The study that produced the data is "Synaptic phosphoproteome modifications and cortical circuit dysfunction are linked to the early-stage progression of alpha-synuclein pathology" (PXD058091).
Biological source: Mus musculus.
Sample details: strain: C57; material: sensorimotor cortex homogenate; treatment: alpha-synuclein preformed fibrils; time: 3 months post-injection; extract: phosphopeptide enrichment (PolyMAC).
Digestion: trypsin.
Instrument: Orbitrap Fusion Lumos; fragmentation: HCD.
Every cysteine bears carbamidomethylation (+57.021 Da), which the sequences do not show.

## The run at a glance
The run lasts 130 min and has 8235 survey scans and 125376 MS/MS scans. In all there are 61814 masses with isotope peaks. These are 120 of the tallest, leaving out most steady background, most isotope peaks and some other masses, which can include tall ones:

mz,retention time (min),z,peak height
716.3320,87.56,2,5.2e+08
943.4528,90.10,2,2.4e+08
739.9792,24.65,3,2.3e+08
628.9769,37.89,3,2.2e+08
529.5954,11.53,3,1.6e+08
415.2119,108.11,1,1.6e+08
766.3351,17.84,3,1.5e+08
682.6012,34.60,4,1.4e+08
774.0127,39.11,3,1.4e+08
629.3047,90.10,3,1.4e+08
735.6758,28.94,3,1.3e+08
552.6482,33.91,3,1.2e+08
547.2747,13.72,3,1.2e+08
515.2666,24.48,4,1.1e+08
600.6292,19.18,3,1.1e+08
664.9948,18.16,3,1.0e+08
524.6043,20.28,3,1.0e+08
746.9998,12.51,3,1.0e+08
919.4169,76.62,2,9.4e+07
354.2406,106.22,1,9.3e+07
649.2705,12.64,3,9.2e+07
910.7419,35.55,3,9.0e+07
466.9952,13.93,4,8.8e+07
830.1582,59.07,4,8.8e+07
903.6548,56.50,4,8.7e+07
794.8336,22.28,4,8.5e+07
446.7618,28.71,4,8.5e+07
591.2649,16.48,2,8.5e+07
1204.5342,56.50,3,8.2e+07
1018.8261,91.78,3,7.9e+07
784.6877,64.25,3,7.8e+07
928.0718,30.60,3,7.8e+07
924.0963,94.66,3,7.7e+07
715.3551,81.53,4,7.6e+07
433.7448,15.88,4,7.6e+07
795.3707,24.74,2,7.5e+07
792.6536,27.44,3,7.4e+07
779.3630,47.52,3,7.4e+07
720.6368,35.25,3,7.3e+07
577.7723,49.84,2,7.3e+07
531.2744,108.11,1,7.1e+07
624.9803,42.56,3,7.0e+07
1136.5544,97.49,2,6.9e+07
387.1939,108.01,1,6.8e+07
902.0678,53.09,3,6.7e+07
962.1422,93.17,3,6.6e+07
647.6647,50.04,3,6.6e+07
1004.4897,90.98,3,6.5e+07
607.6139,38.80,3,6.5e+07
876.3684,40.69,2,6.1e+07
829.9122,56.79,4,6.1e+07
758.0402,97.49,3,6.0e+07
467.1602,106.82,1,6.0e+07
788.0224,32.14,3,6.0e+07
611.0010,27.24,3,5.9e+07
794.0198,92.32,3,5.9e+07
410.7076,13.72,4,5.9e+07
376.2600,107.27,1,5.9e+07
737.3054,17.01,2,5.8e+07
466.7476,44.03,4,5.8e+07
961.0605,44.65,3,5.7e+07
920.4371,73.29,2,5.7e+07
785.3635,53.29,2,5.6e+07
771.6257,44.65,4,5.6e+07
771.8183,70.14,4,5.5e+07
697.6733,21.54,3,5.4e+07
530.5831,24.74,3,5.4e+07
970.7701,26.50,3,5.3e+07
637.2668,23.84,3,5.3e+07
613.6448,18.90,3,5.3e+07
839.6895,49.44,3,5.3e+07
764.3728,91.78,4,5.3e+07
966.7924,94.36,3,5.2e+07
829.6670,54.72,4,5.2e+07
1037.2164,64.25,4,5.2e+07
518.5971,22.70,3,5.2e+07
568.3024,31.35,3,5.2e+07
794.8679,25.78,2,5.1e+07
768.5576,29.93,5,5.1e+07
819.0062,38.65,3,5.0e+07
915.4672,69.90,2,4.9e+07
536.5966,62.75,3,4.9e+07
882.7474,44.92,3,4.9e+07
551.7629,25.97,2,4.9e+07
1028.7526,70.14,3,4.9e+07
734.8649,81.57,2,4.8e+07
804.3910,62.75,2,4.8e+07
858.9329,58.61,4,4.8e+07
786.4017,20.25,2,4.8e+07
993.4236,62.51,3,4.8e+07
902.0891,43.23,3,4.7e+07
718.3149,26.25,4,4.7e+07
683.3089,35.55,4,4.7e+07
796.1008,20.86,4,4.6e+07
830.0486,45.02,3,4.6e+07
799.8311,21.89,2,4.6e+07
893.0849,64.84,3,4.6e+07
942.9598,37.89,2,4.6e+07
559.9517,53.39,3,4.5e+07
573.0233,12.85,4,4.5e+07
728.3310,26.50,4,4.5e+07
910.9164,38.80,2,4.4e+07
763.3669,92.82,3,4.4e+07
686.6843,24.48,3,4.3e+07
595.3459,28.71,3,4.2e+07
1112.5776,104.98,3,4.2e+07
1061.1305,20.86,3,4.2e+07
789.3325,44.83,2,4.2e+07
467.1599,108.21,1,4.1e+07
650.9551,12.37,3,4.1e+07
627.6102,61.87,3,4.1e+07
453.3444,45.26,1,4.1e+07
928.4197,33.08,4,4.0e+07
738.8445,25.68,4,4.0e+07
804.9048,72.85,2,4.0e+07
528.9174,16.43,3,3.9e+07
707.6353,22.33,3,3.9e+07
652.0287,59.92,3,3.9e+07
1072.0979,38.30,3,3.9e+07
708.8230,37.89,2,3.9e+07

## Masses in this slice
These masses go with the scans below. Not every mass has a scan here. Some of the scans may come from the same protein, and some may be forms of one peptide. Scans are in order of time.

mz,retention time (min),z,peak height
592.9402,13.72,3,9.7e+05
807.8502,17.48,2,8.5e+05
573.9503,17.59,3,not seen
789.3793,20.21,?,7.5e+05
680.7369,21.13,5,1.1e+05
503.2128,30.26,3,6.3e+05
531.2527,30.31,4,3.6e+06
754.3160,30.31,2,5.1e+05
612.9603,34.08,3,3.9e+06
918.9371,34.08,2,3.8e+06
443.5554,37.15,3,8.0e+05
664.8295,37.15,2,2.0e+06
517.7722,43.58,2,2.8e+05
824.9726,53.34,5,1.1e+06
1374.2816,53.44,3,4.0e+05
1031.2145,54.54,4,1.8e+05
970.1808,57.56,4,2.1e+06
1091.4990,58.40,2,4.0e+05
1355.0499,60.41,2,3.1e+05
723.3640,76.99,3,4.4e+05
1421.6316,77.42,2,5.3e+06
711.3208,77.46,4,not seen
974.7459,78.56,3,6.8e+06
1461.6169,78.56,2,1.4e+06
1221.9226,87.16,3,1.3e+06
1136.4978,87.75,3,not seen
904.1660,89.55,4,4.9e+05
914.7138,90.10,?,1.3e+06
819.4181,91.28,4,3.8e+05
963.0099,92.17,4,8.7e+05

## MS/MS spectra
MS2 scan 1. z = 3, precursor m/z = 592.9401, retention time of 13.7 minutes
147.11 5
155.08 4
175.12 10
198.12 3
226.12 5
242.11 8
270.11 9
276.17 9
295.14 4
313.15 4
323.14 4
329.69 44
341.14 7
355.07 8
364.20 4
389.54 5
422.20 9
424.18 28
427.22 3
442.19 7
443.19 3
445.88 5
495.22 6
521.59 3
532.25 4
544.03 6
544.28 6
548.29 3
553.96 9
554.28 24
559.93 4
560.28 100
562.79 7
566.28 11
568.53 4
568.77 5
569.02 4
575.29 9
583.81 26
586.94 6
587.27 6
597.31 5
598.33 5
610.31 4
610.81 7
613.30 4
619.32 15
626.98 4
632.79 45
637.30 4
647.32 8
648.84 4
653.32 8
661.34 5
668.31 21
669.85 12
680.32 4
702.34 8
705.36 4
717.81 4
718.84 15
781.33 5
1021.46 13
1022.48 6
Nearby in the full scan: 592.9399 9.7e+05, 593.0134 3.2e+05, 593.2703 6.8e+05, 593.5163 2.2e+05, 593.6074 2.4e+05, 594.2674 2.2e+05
Proposed sequence: (pyro)-QASATAPGRES(ph)PRETR (prob. 99%)
Annotation: 155.08 a2, 175.12 y1, 226.12 internal-APG, 242.11 a3, 270.11 b3, 276.17 y2, 313.15 a4, 323.14 b4-H2O, 329.69 y5 2+, 341.14 b4, 364.20 y6-H3PO4 2+, 424.18 b5-H2O, 442.19 b5, 495.22 b6-H2O, 532.25 y14 3+, 560.28 prec-H3PO4 3+, 583.81 y10-H3PO4 2+, 587.27 prec-NH3 3+, 619.32 y11-H3PO4 2+, 632.79 y10 2+, 668.31 y11 2+, 669.85 y12-H3PO4 2+, 702.34 b14-H3PO4 2+, 718.84 y12 2+, 1021.46 b11-H3PO4

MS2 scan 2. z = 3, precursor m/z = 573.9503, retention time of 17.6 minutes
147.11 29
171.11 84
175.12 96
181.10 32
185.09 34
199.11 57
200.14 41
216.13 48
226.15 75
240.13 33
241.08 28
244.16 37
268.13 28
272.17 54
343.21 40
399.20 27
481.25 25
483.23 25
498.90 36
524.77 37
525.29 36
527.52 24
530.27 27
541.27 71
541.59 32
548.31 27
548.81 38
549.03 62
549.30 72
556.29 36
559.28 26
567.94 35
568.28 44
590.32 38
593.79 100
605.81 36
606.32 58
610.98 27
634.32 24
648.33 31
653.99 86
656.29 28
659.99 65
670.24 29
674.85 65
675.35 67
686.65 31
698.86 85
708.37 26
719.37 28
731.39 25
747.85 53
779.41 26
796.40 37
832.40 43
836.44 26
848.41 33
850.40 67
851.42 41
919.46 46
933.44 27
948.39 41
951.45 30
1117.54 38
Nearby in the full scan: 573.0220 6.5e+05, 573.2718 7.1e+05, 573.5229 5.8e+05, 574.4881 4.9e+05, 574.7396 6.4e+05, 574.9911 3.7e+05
Proposed sequence: PKPLS(ph)PTAEESAKER (prob. 99%)
Annotation: 175.12 y1, 226.15 b2, 498.90 y13 3+, 541.59 y14 3+, 559.28 y10 2+, 567.94 prec-H2O 3+, 590.32 y5, 593.79 y11-H3PO4 2+, 698.86 y13-H3PO4 2+, 719.37 y6, 747.85 y13 2+, 848.41 y7, 1117.54 y10

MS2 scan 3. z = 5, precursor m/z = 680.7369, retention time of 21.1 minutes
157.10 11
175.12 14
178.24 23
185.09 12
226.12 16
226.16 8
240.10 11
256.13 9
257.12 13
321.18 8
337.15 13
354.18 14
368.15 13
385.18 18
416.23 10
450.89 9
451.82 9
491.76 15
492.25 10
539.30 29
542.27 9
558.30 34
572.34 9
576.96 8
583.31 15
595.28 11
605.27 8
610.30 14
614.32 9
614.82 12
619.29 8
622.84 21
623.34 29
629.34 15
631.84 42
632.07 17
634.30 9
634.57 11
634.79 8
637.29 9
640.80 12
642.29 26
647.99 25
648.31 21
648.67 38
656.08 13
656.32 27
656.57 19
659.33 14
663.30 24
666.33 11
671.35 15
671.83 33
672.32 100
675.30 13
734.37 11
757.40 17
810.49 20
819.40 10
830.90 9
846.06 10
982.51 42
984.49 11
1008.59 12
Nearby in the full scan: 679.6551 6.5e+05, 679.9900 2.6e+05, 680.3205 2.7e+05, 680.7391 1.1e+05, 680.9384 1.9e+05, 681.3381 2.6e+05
Proposed sequence: QPQTQQQQQQQQQQQGLGQQAPQQAPSQAR (prob. 60%)
Annotation: 175.12 y1, 226.12 b2, 337.15 b3-NH3, 354.18 b3, 491.76 y9 2+, 558.30 y5, 629.34 y6, 757.40 y7, 982.51 y9

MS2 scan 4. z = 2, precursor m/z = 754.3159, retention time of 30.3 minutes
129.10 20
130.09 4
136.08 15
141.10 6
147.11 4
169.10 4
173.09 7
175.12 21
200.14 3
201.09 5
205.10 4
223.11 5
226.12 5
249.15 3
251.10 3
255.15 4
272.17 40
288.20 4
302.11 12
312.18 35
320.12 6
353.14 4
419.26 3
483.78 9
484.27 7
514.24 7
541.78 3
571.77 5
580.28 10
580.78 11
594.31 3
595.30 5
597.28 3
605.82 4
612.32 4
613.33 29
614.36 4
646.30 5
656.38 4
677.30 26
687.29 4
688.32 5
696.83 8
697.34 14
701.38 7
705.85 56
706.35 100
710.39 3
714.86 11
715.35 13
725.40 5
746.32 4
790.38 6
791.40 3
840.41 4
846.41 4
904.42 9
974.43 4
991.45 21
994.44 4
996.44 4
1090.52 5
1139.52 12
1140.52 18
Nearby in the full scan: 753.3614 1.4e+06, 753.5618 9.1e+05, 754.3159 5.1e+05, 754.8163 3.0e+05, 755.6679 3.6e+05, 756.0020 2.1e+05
Proposed sequence: YSS(ph)VSNIYSDHR (prob. 98%)
Annotation: 136.08 immonium Y, 175.12 y1, 223.11 a2, 251.10 b2, 312.18 y2, 320.12 b3-H3PO4, 514.24 y4, 580.28 y10-H3PO4 2+, 580.78 y10-H3PO4 2+ M+1, 677.30 y5, 790.38 y6, 904.42 y7, 974.43 y8-NH3, 991.45 y8, 1090.52 y9

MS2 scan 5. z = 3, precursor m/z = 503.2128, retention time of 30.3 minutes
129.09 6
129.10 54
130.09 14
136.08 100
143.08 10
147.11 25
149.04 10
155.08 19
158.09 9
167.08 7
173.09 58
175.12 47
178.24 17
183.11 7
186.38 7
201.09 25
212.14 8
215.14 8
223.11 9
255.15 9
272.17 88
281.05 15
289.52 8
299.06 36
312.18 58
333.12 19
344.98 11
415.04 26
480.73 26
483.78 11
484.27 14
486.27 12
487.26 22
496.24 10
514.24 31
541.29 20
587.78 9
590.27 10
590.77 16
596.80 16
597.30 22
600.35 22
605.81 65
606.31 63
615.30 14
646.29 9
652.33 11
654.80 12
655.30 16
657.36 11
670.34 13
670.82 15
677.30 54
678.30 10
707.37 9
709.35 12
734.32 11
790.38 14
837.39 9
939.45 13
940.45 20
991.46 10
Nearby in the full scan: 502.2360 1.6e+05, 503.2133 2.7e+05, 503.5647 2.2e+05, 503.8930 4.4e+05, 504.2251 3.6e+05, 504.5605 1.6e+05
The same neutral mass as scan 4, in a different charge state and at about the same time. A modification may sit on another residue here, which would move the fragments between the two sites. Shared peaks include scan 4's y1, y2, y4, y5, y6 and y8.
Proposed sequence: YS(ph)SVSNIYSDHR (prob. 60%); alternatively YSS(ph)VSNIYSDHR (prob. 35%)
Too few site-determining ions to place the modification firmly.
Annotation, taking the likeliest candidate: 136.08 immonium Y, 158.09 y1-NH3, 175.12 y1, 312.18 y2, 496.24 y8 2+, 514.24 y4, 677.30 y5, 790.38 y6, 991.46 y8

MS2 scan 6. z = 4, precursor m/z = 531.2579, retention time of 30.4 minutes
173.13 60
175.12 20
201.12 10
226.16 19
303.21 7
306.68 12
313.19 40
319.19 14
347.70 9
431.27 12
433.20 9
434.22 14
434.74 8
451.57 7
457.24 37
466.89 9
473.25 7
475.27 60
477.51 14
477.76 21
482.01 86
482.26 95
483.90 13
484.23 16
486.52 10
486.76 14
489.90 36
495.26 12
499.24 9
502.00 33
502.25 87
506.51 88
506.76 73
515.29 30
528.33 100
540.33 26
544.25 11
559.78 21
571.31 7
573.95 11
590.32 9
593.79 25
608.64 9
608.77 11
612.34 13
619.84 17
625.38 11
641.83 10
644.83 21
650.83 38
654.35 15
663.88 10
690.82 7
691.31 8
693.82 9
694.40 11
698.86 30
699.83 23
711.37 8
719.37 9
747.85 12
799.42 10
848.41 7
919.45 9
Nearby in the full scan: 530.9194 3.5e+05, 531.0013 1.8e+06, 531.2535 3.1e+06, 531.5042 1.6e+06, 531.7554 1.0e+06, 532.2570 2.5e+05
Relative to scan 2, the neutral mass is about 402.17 Da heavier. The peaks in common include that scan's y1, y5, y6, y7 and y13 2+.
Proposed sequence: SLSDPKPLS(ph)PTAEESAKER (prob. 90%); alternatively SLSDPKPLSPT(ph)AEESAKER (prob. 10%)
Too few site-determining ions to place the modification firmly.
Annotation, taking the likeliest candidate: 173.13 a2, 175.12 y1, 201.12 b2, 506.76 prec-H3PO4 4+, 573.95 y15 3+, 590.32 y5, 593.79 y11-H3PO4 2+, 690.82 y12-NH3 2+, 691.31 y12-NH3 2+ M+1, 693.82 b13-NH3 2+, 698.86 y13-H3PO4 2+, 719.37 y6, 747.85 y13 2+, 848.41 y7, 919.45 y8

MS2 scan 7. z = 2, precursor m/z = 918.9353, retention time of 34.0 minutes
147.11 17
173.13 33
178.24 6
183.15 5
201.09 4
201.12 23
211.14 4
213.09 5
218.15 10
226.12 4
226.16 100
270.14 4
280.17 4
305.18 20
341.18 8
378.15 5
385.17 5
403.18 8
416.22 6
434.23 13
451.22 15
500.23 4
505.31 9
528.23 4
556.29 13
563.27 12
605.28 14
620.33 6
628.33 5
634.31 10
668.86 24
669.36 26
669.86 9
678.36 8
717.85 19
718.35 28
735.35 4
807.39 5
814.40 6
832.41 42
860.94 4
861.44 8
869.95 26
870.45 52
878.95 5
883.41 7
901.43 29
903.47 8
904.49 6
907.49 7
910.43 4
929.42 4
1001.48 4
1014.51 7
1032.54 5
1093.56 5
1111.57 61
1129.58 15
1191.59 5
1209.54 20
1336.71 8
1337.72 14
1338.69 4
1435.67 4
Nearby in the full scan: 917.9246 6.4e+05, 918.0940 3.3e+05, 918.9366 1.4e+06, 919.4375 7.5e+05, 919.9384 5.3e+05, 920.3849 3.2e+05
Against scan 6, this peptide measures about 285.15 Da lighter. The peaks in common include scan 6's b2. Moved by the same mass, divided by the ion's charge: scan 6's y5 to 305.18 (y3 here), y6 to 434.23 (y4 here), y7 to 563.27 (y5 here), y8 to 634.31 (y6 here), y13 2+ to 605.28 (y11 2+ here).
Proposed sequence: SLSDPKPLS(ph)PTAEESAK (prob. 99%)
Annotation: 147.11 y1, 173.13 a2, 183.15 internal-PL-CO, 201.09 internal-AE, 201.12 b2, 211.14 internal-PL, 213.09 internal-DP, 218.15 y2, 226.16 internal-PK, 270.14 b3-H2O, 305.18 y3, 341.18 internal-DPK, 378.15 internal-PLS(ph), 385.17 b4-H2O, 403.18 b4, 416.22 y4-H2O, 434.23 y4, 451.22 y9-H3PO4 2+, 500.23 b5, 528.23 internal-PTAEE, 556.29 y11-H3PO4 2+, 563.27 y5, 605.28 y11 2+, 620.33 y12-H3PO4 2+, 628.33 b6, 634.31 y6, 668.86 y13-H3PO4 2+, 669.36 y13-H3PO4 2+ M+1, 717.85 y13 2+, 718.35 y13 2+ M+1, 735.35 y7, 814.40 y8-H2O, 832.41 y8, 869.95 prec-H3PO4 2+, 870.45 prec-H3PO4 2+ M+1, 901.43 y9-H3PO4, 907.49 b9-H3PO4, 910.43 prec-NH3 2+, 1014.51 y10-H3PO4, 1111.57 y11-H3PO4, 1209.54 y11, 1336.71 y13-H3PO4

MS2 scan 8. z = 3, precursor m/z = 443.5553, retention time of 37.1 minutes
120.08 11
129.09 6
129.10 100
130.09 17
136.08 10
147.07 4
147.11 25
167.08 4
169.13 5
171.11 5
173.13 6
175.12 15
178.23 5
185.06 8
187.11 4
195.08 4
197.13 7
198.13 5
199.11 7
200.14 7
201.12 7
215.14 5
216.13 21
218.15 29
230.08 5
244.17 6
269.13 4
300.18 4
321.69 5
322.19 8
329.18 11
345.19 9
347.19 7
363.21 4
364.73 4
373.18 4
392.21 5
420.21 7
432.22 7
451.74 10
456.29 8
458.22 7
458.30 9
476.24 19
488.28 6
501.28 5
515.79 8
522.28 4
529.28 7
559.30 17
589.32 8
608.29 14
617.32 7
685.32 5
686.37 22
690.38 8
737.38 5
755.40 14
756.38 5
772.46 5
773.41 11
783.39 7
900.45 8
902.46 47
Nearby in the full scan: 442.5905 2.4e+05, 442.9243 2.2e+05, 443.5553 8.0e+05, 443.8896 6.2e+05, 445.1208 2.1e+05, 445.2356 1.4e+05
Proposed sequence: ISKFS(ph)PIEEAK (prob. 99%)
Annotation: 120.08 immonium F, 129.10 y1-H2O, 130.09 y1-NH3, 147.11 y1, 173.13 a2, 198.13 internal-SK-H2O, 200.14 y2-H2O, 201.12 b2, 216.13 internal-SK, 218.15 y2, 321.69 b6-H3PO4 2+, 329.18 y3-H2O, 347.19 y3, 451.74 y8-H3PO4 2+, 458.22 y4-H2O, 476.24 y4, 515.79 y9-H3PO4 2+, 559.30 y10-H3PO4 2+, 589.32 y5, 608.29 y10 2+, 686.37 y6, 755.40 y7-H3PO4, 902.46 y8-H3PO4

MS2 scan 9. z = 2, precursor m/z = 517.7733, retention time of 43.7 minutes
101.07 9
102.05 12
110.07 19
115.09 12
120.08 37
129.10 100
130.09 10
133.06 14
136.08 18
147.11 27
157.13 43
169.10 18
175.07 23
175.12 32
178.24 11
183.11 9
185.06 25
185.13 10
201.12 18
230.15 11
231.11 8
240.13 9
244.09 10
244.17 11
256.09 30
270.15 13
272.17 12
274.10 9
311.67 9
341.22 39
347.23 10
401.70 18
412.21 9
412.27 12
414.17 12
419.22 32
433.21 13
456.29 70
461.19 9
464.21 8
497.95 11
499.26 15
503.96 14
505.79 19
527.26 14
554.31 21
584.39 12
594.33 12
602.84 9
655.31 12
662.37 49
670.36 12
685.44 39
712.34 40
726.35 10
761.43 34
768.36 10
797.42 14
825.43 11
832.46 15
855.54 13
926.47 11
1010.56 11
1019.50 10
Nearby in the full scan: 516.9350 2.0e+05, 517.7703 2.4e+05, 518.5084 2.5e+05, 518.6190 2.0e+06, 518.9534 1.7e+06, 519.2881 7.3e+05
Proposed sequence: DSAVDLSSLK (prob. 99%)
Annotation: 129.10 y1-H2O, 130.09 y1-NH3, 147.11 y1, 175.07 a2, 185.06 b2-H2O, 256.09 b3-H2O, 274.10 b3, 347.23 y3, 662.37 y6, 761.43 y7, 832.46 y8

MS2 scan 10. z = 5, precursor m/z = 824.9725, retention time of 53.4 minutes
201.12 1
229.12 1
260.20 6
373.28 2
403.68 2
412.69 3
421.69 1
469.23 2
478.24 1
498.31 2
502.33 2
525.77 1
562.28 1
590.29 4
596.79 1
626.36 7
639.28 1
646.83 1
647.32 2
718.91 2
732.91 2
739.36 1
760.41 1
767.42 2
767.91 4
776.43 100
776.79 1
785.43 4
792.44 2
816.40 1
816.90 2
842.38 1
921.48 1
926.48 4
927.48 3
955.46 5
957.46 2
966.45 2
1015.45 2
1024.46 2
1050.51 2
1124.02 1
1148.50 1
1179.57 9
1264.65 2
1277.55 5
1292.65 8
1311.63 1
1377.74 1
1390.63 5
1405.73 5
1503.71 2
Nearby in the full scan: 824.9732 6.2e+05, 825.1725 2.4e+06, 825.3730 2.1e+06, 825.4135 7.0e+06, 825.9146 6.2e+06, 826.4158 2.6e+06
Proposed sequence: SRGEHSSTLPASTPSYTSGTSPTSLSSLEEDSDSS(ph)PSRR (prob. 20%); alternatively SRGEHSSTLPASTPSYTSGTSPTSLSSLEEDSDSSPS(ph)RR (prob. 5%); alternatively SRGEHSSTLPASTPSYTSGTSPTSLSSLEEDSDS(ph)SPSRR (prob. 5%); alternatively SRGEHSSTLPASTPSYTSGTSPTS(ph)LSSLEEDSDSSPSRR (prob. 5%)
Too few site-determining ions to place the modification firmly.
Annotation, taking the likeliest candidate: 412.69 b8-H2O 2+, 421.69 b8 2+, 469.23 b9-H2O 2+, 478.24 b9 2+, 562.28 b11 2+, 596.79 b12-H2O 2+, 647.32 b13-H2O 2+, 739.36 b15-H2O 2+, 842.38 b8, 955.46 b9, 966.45 y18-H3PO4 2+, 1015.45 y18 2+, 1311.63 b13

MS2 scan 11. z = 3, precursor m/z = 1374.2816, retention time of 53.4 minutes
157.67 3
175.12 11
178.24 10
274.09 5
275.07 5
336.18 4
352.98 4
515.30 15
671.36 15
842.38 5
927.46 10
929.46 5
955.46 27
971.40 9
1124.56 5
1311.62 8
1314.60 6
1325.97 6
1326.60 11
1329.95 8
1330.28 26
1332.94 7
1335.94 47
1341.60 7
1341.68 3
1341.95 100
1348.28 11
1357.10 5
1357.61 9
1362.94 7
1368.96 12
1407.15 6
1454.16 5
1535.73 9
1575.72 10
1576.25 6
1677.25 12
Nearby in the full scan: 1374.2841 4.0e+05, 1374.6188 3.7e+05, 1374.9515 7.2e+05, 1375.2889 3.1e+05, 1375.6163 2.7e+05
Proposed sequence: SRGEHSSTLPASTPSYTSGTSPTSLSSLEEDSDSS(ph)PSRR (prob. 50%); alternatively SRGEHSSTLPASTPSYTSGTSPTSLSSLEEDSDS(ph)SPSRR (prob. 5%)
Too few site-determining ions to place the modification firmly.
Annotation, taking the likeliest candidate: 175.12 y1, 336.18 y6-H3PO4 2+, 515.30 y4, 671.36 y6-H3PO4, 842.38 b8, 927.46 a9, 955.46 b9, 971.40 y8, 1311.62 b13, 1341.60 prec-H3PO4 3+, 1357.10 y25 2+, 1407.15 y27-H3PO4 2+, 1575.72 b31 2+

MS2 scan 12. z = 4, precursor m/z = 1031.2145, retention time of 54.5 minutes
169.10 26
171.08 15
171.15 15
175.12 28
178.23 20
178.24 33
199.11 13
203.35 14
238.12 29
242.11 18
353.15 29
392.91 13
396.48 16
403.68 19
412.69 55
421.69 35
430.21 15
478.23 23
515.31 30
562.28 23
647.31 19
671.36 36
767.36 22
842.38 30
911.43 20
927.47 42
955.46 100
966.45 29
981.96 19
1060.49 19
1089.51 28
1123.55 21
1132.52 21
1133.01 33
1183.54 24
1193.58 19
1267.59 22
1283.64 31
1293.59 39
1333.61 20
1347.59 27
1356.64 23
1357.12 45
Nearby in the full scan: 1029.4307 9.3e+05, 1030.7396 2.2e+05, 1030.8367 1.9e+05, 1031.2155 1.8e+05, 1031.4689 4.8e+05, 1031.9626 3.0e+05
Proposed sequence: SRGEHSSTLPASTPSYTSGTSPTSLSSLEEDSDSS(ph)PSRR via the M+1 peak (prob. 75%); alternatively SRGEHSSTLPASTPSYTSGTSPTSLSSLEEDSDS(ph)SPSRR via the M+1 peak (prob. 5%)
Too few site-determining ions to place the modification firmly.
Annotation, taking the likeliest candidate: 169.10 internal-PA, 175.12 y1, 199.11 internal-TP, 412.69 b8-H2O 2+, 421.69 b8 2+, 430.21 b4, 478.23 b9 2+, 515.31 y4, 562.28 b11 2+, 647.31 b13-H2O 2+, 671.36 y6-H3PO4, 767.36 y14-H3PO4 2+, 842.38 b8, 927.47 a9, 955.46 b9, 966.45 y18-H3PO4 2+, 1060.49 y20-H3PO4 2+, 1123.55 b11, 1132.52 y22-H3PO4 2+, 1356.64 y26-H3PO4 2+

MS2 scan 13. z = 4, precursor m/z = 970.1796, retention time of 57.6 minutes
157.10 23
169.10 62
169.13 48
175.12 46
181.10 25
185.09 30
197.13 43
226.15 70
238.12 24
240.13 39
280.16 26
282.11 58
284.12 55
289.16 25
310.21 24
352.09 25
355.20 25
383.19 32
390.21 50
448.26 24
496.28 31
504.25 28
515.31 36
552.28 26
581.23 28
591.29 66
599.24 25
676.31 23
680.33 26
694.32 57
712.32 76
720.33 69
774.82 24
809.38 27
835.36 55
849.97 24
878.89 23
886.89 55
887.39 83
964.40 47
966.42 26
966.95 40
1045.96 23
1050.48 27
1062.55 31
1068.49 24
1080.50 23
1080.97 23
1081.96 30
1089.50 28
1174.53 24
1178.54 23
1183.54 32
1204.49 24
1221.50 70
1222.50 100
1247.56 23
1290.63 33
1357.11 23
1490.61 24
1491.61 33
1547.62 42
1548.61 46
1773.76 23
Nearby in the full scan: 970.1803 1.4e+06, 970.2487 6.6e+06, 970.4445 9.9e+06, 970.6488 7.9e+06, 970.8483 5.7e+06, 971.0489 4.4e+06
Proposed sequence: GEHSSTLPASTPSYTSGTS(ph)PTSLSSLEEDSDSSPSRR (prob. 20%); alternatively GEHSSTLPASTPSYTSGTSPTS(ph)LSSLEEDSDSSPSRR (prob. 5%); alternatively GEHSSTLPASTPSYTSGTSPTSLS(ph)SLEEDSDSSPSRR (prob. 5%)
Too few site-determining ions to place the modification firmly.
Annotation, taking the likeliest candidate: 175.12 y1, 515.31 y4, 581.23 b6-H2O, 599.24 b6, 694.32 b7-H2O, 712.32 b7, 809.38 b8, 966.95 y18-NH3 2+, 1050.48 b11-H2O, 1068.49 b11

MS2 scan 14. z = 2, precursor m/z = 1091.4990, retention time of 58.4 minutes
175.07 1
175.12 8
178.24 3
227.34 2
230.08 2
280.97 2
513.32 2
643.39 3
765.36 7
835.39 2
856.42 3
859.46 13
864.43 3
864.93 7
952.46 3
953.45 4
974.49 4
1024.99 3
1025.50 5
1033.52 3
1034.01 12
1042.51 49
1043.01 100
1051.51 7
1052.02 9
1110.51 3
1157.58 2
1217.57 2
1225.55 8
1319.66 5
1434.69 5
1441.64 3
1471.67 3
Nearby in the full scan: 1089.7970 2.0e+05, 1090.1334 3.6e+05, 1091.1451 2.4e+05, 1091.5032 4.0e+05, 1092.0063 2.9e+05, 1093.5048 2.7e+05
Proposed sequence: GLGEHRDYLS(ph)DSELNQLR (prob. 90%)
Annotation: 175.12 y1, 643.39 y5, 765.36 b7, 859.46 y7, 864.43 y14-H3PO4 2+, 974.49 y8, 1042.51 prec-H3PO4 2+, 1043.01 prec-H3PO4 2+ M+1, 1225.55 b11-H3PO4, 1319.66 y11-H3PO4, 1434.69 y12-H3PO4, 1441.64 b13-H3PO4

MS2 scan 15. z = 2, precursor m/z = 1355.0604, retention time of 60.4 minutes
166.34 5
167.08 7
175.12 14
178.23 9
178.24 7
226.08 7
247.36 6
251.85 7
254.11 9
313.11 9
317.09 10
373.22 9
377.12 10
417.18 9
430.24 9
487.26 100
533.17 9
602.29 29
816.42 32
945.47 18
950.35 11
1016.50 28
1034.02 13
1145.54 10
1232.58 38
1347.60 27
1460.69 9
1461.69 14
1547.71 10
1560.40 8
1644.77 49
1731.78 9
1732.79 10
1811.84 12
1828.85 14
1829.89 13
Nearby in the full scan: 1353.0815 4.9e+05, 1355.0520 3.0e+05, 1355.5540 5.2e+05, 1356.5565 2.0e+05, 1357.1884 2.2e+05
Proposed sequence: SSCSEYS(ph)PSPSLDSEAETLDGGPTR (prob. 40%); alternatively SSCS(ph)EYSPSPSLDSEAETLDGGPTR (prob. 20%); alternatively SS(ph)CSEYSPSPSLDSEAETLDGGPTR (prob. 15%); alternatively S(ph)SCSEYSPSPSLDSEAETLDGGPTR (prob. 5%)
Too few site-determining ions to place the modification firmly.
Annotation, taking the likeliest candidate: 175.12 y1, 317.09 b3-H2O, 373.22 y3, 430.24 y4, 487.26 y5, 533.17 b5-H2O, 602.29 y6, 816.42 y8, 945.47 y9, 1016.50 y10, 1145.54 y11, 1232.58 y12, 1347.60 y13, 1460.69 y14, 1461.69 y14 M+1, 1547.71 y15, 1644.77 y16, 1811.84 y18-NH3, 1828.85 y18

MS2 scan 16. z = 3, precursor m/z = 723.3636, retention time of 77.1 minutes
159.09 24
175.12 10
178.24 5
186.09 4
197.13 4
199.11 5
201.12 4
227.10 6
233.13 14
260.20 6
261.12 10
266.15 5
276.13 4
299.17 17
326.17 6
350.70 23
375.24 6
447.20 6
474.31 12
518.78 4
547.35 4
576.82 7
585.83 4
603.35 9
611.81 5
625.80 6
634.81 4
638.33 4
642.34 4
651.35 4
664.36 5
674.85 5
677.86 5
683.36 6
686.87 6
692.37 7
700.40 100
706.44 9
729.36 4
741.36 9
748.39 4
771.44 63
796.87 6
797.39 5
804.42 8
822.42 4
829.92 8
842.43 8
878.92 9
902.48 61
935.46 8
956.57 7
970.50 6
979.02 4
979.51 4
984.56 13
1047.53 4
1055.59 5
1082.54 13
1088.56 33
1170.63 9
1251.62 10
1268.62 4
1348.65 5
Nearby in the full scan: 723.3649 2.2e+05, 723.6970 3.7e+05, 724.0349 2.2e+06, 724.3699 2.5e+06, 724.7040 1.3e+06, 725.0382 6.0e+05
Proposed sequence: LGQLFQGPGRDS(ph)AVDLSSLK (prob. 75%); alternatively LGQLFQGPGRDSAVDLSS(ph)LK (prob. 5%); alternatively LGQLFQGPGRDSAVDLS(ph)SLK (prob. 5%)
Too few site-determining ions to place the modification firmly.
Annotation, taking the likeliest candidate: 260.20 y2, 299.17 b3, 518.78 b10-H2O 2+, 547.35 y5, 692.37 y14-H3PO4 2+, 741.36 y14 2+, 796.87 y15-NH3 2+, 829.92 y16-H3PO4 2+, 878.92 y16 2+, 935.46 y17 2+, 979.02 y19-H3PO4 2+

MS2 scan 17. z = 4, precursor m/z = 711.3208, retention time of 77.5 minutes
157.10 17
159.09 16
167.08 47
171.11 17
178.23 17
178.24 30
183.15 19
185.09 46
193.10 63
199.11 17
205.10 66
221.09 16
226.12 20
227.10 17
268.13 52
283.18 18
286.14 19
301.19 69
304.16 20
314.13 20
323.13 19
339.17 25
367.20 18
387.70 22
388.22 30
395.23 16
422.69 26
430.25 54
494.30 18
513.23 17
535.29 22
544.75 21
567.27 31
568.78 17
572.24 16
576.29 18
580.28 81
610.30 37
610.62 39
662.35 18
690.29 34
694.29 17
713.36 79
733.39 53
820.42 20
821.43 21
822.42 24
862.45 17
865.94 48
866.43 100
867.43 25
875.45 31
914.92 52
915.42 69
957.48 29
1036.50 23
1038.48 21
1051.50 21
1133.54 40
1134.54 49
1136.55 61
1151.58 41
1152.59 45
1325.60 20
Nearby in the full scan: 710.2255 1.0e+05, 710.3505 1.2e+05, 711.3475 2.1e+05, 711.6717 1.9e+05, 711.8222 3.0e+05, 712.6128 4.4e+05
Proposed sequence: GYSY(ph)FTGSSPPLSPSTPSESPTFSPGK (prob. 25%); alternatively GYSYFTGSS(ph)PPLSPSTPSESPTFSPGK (prob. 20%); alternatively GYSYFTGSSPPLS(ph)PSTPSESPTFSPGK (prob. 15%); alternatively GYS(ph)YFTGSSPPLSPSTPSESPTFSPGK (prob. 10%)
Too few site-determining ions to place the modification firmly.
Annotation, taking the likeliest candidate: 193.10 a2, 221.09 b2, 283.18 y3-H2O, 301.19 y3, 367.20 y7 2+, 388.22 y4, 535.29 y5, 567.27 y11 2+, 733.39 y7, 820.42 y8, 1036.50 y10, 1133.54 y11, 1134.54 y11 M+1

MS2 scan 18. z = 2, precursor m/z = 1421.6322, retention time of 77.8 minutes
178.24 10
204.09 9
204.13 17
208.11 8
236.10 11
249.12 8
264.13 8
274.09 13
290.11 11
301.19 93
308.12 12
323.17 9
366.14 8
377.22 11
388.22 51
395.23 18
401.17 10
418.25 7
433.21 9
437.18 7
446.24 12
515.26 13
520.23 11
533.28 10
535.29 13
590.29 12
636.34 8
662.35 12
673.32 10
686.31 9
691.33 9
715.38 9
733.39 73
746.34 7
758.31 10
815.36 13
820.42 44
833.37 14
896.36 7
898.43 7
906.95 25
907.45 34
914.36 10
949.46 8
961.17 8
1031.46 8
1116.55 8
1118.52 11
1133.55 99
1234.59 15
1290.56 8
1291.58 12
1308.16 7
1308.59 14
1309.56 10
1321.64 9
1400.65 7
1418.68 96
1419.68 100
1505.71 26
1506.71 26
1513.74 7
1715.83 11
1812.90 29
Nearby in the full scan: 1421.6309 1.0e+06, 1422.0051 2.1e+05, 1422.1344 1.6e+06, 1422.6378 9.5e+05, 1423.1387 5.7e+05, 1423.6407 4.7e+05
Proposed sequence: GYSYFTGSS(ph)PPLSPSTPSESPTFSPGK (prob. 65%); alternatively GYSYFTGS(ph)SPPLSPSTPSESPTFSPGK (prob. 20%); alternatively GYSYFT(ph)GSSPPLSPSTPSESPTFSPGK (prob. 15%)
Too few site-determining ions to place the modification firmly.
Annotation, taking the likeliest candidate: 204.13 y2, 249.12 internal-FT, 290.11 b3-H2O, 301.19 y3, 308.12 b3, 388.22 y4, 395.23 internal-PPLS, 401.17 internal-PSES, 433.21 internal-SPTF, 535.29 y5, 636.34 y6, 715.38 y7-H2O, 733.39 y7, 758.31 b7-H2O, 820.42 y8, 898.43 y18-NH3 2+, 906.95 y18 2+, 907.45 y18 2+ M+1, 949.46 y9, 1133.55 y11, 1234.59 y12, 1321.64 y13, 1400.65 y14-H2O, 1418.68 y14, 1419.68 y14 M+1, 1505.71 y15, 1506.71 y15 M+1, 1715.83 y17, 1812.90 y18

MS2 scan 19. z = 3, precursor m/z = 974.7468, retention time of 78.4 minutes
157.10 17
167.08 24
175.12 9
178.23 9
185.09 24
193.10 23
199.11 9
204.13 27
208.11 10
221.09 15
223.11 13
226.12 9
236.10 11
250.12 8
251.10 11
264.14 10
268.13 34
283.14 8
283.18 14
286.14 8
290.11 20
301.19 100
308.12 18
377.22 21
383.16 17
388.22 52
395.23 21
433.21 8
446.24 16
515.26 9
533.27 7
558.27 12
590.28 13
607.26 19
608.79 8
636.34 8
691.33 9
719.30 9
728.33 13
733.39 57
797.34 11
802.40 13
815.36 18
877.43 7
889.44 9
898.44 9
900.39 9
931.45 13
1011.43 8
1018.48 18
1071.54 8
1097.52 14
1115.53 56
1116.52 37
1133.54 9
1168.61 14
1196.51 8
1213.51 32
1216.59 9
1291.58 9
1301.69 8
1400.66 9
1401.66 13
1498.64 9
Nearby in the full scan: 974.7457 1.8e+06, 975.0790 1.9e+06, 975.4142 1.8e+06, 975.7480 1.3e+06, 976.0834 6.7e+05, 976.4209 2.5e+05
Proposed sequence: GYSYFTGSSPPLS(ph)PSTPSES(ph)PTFSPGK (prob. 45%); alternatively GYSYFTGSS(ph)PPLSPSTPSES(ph)PTFSPGK (prob. 40%); alternatively GYSYFTGS(ph)SPPLSPSTPSES(ph)PTFSPGK (prob. 10%)
Too few site-determining ions to place the modification firmly.
Annotation, taking the likeliest candidate: 157.10 internal-SP-CO, 167.08 internal-SP-H2O, 185.09 internal-SP, 193.10 a2, 199.11 internal-TP, 204.13 y2, 221.09 b2, 223.11 internal-YS-CO, 251.10 internal-YS, 268.13 internal-PST-H2O, 283.18 y3-H2O, 286.14 internal-PST, 290.11 b3-H2O, 301.19 y3, 308.12 b3, 388.22 y4, 395.23 internal-SPPL, 433.21 internal-PTFS, 558.27 y11-H3PO4 2+, 607.26 y11 2+, 608.79 y12-H3PO4 2+, 636.34 y6, 719.30 b6, 733.39 y7, 802.40 y8-H3PO4, 900.39 y8, 931.45 y9-H3PO4, 1018.48 y10-H3PO4, 1115.53 y11-H3PO4, 1213.51 y11, 1216.59 y12-H3PO4, 1400.66 y14-H3PO4, 1401.66 y14-H3PO4 M+1, 1498.64 y14

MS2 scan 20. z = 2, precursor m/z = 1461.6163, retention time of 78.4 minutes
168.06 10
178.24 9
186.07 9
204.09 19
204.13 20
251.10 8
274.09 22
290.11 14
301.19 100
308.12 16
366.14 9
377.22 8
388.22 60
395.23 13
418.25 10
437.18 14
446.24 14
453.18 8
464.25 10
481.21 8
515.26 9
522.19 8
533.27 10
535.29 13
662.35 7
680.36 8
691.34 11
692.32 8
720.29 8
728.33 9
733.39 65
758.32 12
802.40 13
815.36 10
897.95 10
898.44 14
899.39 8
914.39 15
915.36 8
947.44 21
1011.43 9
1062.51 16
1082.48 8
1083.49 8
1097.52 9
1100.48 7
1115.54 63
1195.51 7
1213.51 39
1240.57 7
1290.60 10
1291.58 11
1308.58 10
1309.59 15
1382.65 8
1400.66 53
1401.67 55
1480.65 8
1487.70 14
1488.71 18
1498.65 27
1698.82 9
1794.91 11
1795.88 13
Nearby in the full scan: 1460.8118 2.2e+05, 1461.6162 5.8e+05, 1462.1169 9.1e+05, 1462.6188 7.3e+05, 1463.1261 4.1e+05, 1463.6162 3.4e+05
Proposed sequence: GYSYFTGSS(ph)PPLSPSTPSES(ph)PTFSPGK (prob. 60%); alternatively GYSYFTGS(ph)SPPLSPSTPSES(ph)PTFSPGK (prob. 20%); alternatively GYSYFT(ph)GSSPPLSPSTPSES(ph)PTFSPGK (prob. 10%)
Too few site-determining ions to place the modification firmly.
Annotation, taking the likeliest candidate: 204.13 y2, 251.10 internal-YS, 290.11 b3-H2O, 301.19 y3, 308.12 b3, 388.22 y4, 395.23 internal-PPLS, 453.18 b4-H2O, 535.29 y5, 733.39 y7, 758.32 b7-H2O, 802.40 y8-H3PO4, 897.95 y18-H3PO4 2+, 898.44 y18-H3PO4 2+ M+1, 1115.54 y11-H3PO4, 1195.51 y11-H2O, 1213.51 y11, 1400.66 y14-H3PO4, 1401.67 y14-H3PO4 M+1, 1487.70 y15-H3PO4, 1488.71 y15-H3PO4 M+1, 1498.65 y14

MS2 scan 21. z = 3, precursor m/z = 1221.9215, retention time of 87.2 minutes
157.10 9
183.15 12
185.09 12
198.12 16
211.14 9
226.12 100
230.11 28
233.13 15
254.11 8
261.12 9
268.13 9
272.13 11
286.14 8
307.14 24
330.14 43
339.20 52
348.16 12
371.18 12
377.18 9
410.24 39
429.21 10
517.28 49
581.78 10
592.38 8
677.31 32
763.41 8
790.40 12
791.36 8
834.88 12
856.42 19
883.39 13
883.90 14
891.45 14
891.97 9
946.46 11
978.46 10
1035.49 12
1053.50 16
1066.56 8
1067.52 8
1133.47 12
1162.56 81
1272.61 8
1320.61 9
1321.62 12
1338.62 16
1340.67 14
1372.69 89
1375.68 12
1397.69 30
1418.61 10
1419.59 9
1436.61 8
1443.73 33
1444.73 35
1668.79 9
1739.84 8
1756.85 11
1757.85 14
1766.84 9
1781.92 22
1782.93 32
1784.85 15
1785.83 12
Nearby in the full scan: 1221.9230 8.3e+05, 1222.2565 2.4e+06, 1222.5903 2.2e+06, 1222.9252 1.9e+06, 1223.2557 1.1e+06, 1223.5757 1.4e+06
Proposed sequence: SPSVS(ph)PDRGSTPTSPYSVPQIAPLPSSTLCPICK (prob. 75%); alternatively SPSVSPDRGST(ph)PTSPYSVPQIAPLPSSTLCPICK (prob. 5%)
Too few site-determining ions to place the modification firmly.
Annotation, taking the likeliest candidate: 157.10 a2, 183.15 internal-PL-CO, 185.09 b2, 198.12 internal-PQ-CO, 211.14 internal-PL, 226.12 internal-PQ, 233.13 internal-PY-CO, 254.11 b3-H2O, 261.12 internal-PY, 268.13 internal-STP-H2O, 272.13 b3, 286.14 internal-STP, 307.14 y2, 330.14 internal-SPY-H2O, 339.20 internal-PQI, 348.16 internal-SPY, 410.24 internal-PQIA, 517.28 y4, 581.78 y10 2+, 677.31 y5, 790.40 y6, 883.39 b17-H2O 2+, 891.45 y7, 978.46 y8, 1053.50 b11-H3PO4, 1133.47 b11-H2O, 1162.56 y10, 1338.62 b14-H3PO4, 1372.69 y12, 1418.61 b14-H2O, 1419.59 b14-NH3, 1436.61 b14, 1443.73 y13, 1444.73 y13 M+1, 1781.92 y16, 1782.93 y16 M+1, 1784.85 b18-H3PO4

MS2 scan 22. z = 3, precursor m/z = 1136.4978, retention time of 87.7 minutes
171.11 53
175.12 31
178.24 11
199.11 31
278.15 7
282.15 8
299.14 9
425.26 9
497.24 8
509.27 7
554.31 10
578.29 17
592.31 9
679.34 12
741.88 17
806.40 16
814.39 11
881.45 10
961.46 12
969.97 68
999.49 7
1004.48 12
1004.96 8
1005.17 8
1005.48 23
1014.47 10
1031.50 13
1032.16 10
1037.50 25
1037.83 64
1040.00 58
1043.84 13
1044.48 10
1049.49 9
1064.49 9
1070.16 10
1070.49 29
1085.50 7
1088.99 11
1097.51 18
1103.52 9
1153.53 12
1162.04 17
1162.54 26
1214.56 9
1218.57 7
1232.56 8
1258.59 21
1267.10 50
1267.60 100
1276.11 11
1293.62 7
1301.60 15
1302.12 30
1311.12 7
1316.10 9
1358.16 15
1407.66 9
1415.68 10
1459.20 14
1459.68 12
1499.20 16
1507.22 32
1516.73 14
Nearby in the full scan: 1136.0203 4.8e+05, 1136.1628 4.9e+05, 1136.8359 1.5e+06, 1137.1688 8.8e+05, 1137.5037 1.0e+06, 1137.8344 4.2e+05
Proposed sequence: TPPSNLS(ph)PIEDAS(ph)PTEELRQAAEMEELHR (prob. 95%)
Annotation: 171.11 a2, 175.12 y1, 199.11 b2, 278.15 b3-H2O, 282.15 internal-PPS, 299.14 internal-PSN, 425.26 y3, 497.24 b5, 554.31 y4, 592.31 b6-H2O, 679.34 b7-H3PO4, 741.88 y12 2+, 806.40 y13 2+, 814.39 y6, 961.46 y16-NH3 2+, 969.97 y16 2+, 1004.48 y17-H3PO4 2+, 1014.47 y8, 1040.00 y18-H3PO4 2+, 1044.48 y17-H2O 2+, 1085.50 y9, 1088.99 y18 2+, 1097.51 y19-H3PO4 2+, 1162.04 y20-H3PO4 2+, 1162.54 y20-H3PO4 2+ M+1, 1218.57 y21-H3PO4 2+, 1267.10 y22-H3PO4 2+, 1267.60 y22-H3PO4 2+ M+1, 1316.10 y22 2+

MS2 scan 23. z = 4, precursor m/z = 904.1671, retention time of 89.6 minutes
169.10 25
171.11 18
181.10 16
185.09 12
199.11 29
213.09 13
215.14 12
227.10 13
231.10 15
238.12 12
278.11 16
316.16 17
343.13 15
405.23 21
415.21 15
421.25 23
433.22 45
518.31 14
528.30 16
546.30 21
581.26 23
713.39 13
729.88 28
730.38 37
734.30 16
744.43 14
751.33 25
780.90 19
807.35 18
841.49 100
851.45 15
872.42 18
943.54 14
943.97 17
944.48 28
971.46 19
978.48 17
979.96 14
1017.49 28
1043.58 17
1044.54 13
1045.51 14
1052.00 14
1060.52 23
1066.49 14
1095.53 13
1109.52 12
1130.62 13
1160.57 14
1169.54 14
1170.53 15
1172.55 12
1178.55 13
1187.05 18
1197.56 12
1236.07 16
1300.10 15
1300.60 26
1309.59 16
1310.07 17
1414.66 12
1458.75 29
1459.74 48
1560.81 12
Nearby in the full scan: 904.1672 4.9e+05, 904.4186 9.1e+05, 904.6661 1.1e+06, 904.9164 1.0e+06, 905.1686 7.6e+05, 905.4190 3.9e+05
Proposed sequence: SGSEYNLPAFMSLYS(ph)PTETPSGSSTTPSSGRPLK (prob. 80%)
Annotation: 316.16 internal-PAF, 343.13 b4-H2O, 421.25 y8 2+, 729.88 y15 2+, 730.38 y15 2+ M+1, 734.30 b7-NH3, 744.43 y7, 751.33 b7, 841.49 y8, 943.97 y19 2+, 944.48 y19 2+ M+1, 978.48 y20-H3PO4 2+, 1043.58 y10, 1066.49 b10, 1130.62 y11, 1458.75 y15, 1459.74 y15 M+1

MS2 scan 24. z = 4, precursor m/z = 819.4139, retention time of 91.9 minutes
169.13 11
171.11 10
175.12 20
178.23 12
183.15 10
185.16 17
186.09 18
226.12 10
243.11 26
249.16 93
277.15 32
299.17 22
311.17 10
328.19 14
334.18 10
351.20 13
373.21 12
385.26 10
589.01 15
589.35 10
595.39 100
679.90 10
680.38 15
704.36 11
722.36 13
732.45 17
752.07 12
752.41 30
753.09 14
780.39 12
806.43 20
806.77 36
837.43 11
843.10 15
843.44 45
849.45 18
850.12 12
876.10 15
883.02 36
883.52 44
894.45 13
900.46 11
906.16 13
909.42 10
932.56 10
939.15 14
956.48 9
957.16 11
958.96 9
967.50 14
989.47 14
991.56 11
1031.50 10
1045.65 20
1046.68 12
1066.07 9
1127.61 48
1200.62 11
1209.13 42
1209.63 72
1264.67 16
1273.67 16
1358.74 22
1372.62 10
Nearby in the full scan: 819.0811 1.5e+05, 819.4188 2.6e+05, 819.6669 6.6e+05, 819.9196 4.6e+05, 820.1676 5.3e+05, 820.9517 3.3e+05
Proposed sequence: YLGQGLQYGS(ph)FTDLRHPTDLLSHPLPLR (prob. 70%); alternatively YLGQGLQYGSFT(ph)DLRHPTDLLSHPLPLR (prob. 20%)
Too few site-determining ions to place the modification firmly.
Annotation, taking the likeliest candidate: 175.12 y1, 243.11 internal-GQG, 249.16 a2, 277.15 b2, 299.17 internal-LGQ, 334.18 b3, 385.26 y3, 589.01 y15 3+, 595.39 y5, 679.90 y12 2+, 732.45 y6, 883.02 y15 2+, 883.52 y15 2+ M+1, 932.56 y8, 1045.65 y9, 1127.61 y20-H3PO4 2+, 1209.13 y21-H3PO4 2+, 1209.63 y21-H3PO4 2+ M+1

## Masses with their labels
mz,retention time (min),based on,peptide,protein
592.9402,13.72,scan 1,(pyro)-QASATAPGRES(ph)PRETR,Bsn
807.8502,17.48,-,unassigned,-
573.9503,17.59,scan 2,PKPLS(ph)PTAEESAKER,Bsn
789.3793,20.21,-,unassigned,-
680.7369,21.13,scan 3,QPQTQQQQQQQQQQQGLGQQAPQQAPSQAR (uncertain),"Bsn, if the peptide is right"
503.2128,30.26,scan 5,YS(ph)SVSNIYSDHR (site uncertain),Bsn
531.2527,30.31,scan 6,SLSDPKPLS(ph)PTAEESAKER (site uncertain),Bsn
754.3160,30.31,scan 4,YSS(ph)VSNIYSDHR,Bsn
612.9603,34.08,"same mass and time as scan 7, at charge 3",SLSDPKPLS(ph)PTAEESAK,Bsn
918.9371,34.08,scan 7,SLSDPKPLS(ph)PTAEESAK,Bsn
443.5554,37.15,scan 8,ISKFS(ph)PIEEAK,Bsn
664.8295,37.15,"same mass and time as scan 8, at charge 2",ISKFS(ph)PIEEAK,Bsn
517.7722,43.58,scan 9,DSAVDLSSLK,Bsn
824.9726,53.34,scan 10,SRGEHSSTLPASTPSYTSGTSPTSLSSLEEDSDSS(ph)PSRR (only a guess),"Bsn, if the peptide is right"
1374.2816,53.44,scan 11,SRGEHSSTLPASTPSYTSGTSPTSLSSLEEDSDSS(ph)PSRR (uncertain),"Bsn, if the peptide is right"
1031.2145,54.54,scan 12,SRGEHSSTLPASTPSYTSGTSPTSLSSLEEDSDSS(ph)PSRR via the M+1 peak (uncertain),"Bsn, if the peptide is right"
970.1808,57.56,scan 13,GEHSSTLPASTPSYTSGTS(ph)PTSLSSLEEDSDSSPSRR (only a guess),"Bsn, if the peptide is right"
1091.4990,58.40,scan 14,GLGEHRDYLS(ph)DSELNQLR,Bsn
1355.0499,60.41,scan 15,SSCSEYS(ph)PSPSLDSEAETLDGGPTR (site uncertain),Bsn
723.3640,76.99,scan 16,LGQLFQGPGRDS(ph)AVDLSSLK (site uncertain),Bsn
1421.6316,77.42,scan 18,GYSYFTGSS(ph)PPLSPSTPSESPTFSPGK (site uncertain),Bsn
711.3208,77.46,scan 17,GYSY(ph)FTGSSPPLSPSTPSESPTFSPGK (only a guess),"Bsn, if the peptide is right"
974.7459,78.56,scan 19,GYSYFTGSSPPLS(ph)PSTPSES(ph)PTFSPGK (site uncertain),Bsn
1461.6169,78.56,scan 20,GYSYFTGSS(ph)PPLSPSTPSES(ph)PTFSPGK (site uncertain),Bsn
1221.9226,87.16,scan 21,SPSVS(ph)PDRGSTPTSPYSVPQIAPLPSSTLCPICK (uncertain),"Bsn, if the peptide is right"
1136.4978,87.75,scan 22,TPPSNLS(ph)PIEDAS(ph)PTEELRQAAEMEELHR,Bsn (or a close relative)
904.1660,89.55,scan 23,SGSEYNLPAFMSLYS(ph)PTETPSGSSTTPSSGRPLK (uncertain),"Bsn, if the peptide is right"
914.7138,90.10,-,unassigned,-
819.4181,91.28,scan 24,YLGQGLQYGS(ph)FTDLRHPTDLLSHPLPLR (site uncertain),Bsn
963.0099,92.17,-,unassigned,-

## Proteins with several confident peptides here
- Scans 1, 2, 4, 5, 6, 7, 8, 9, 14, 15, 16, 18, 19, 20, 22 and 24: 13 peptides of Protein bassoon (Bsn, O88737). These scans cover residues 95-110, 1102-1155, 1474-1500, 2006-2025, 2037-2064, 2066-2077, 2858-2876, 3013-3030 and 3378-3388 of its 3942 residues. 1 of the peptides could also come from a close relative. Scans 3, 10, 11, 12, 13, 17, 21 and 23 may belong here too.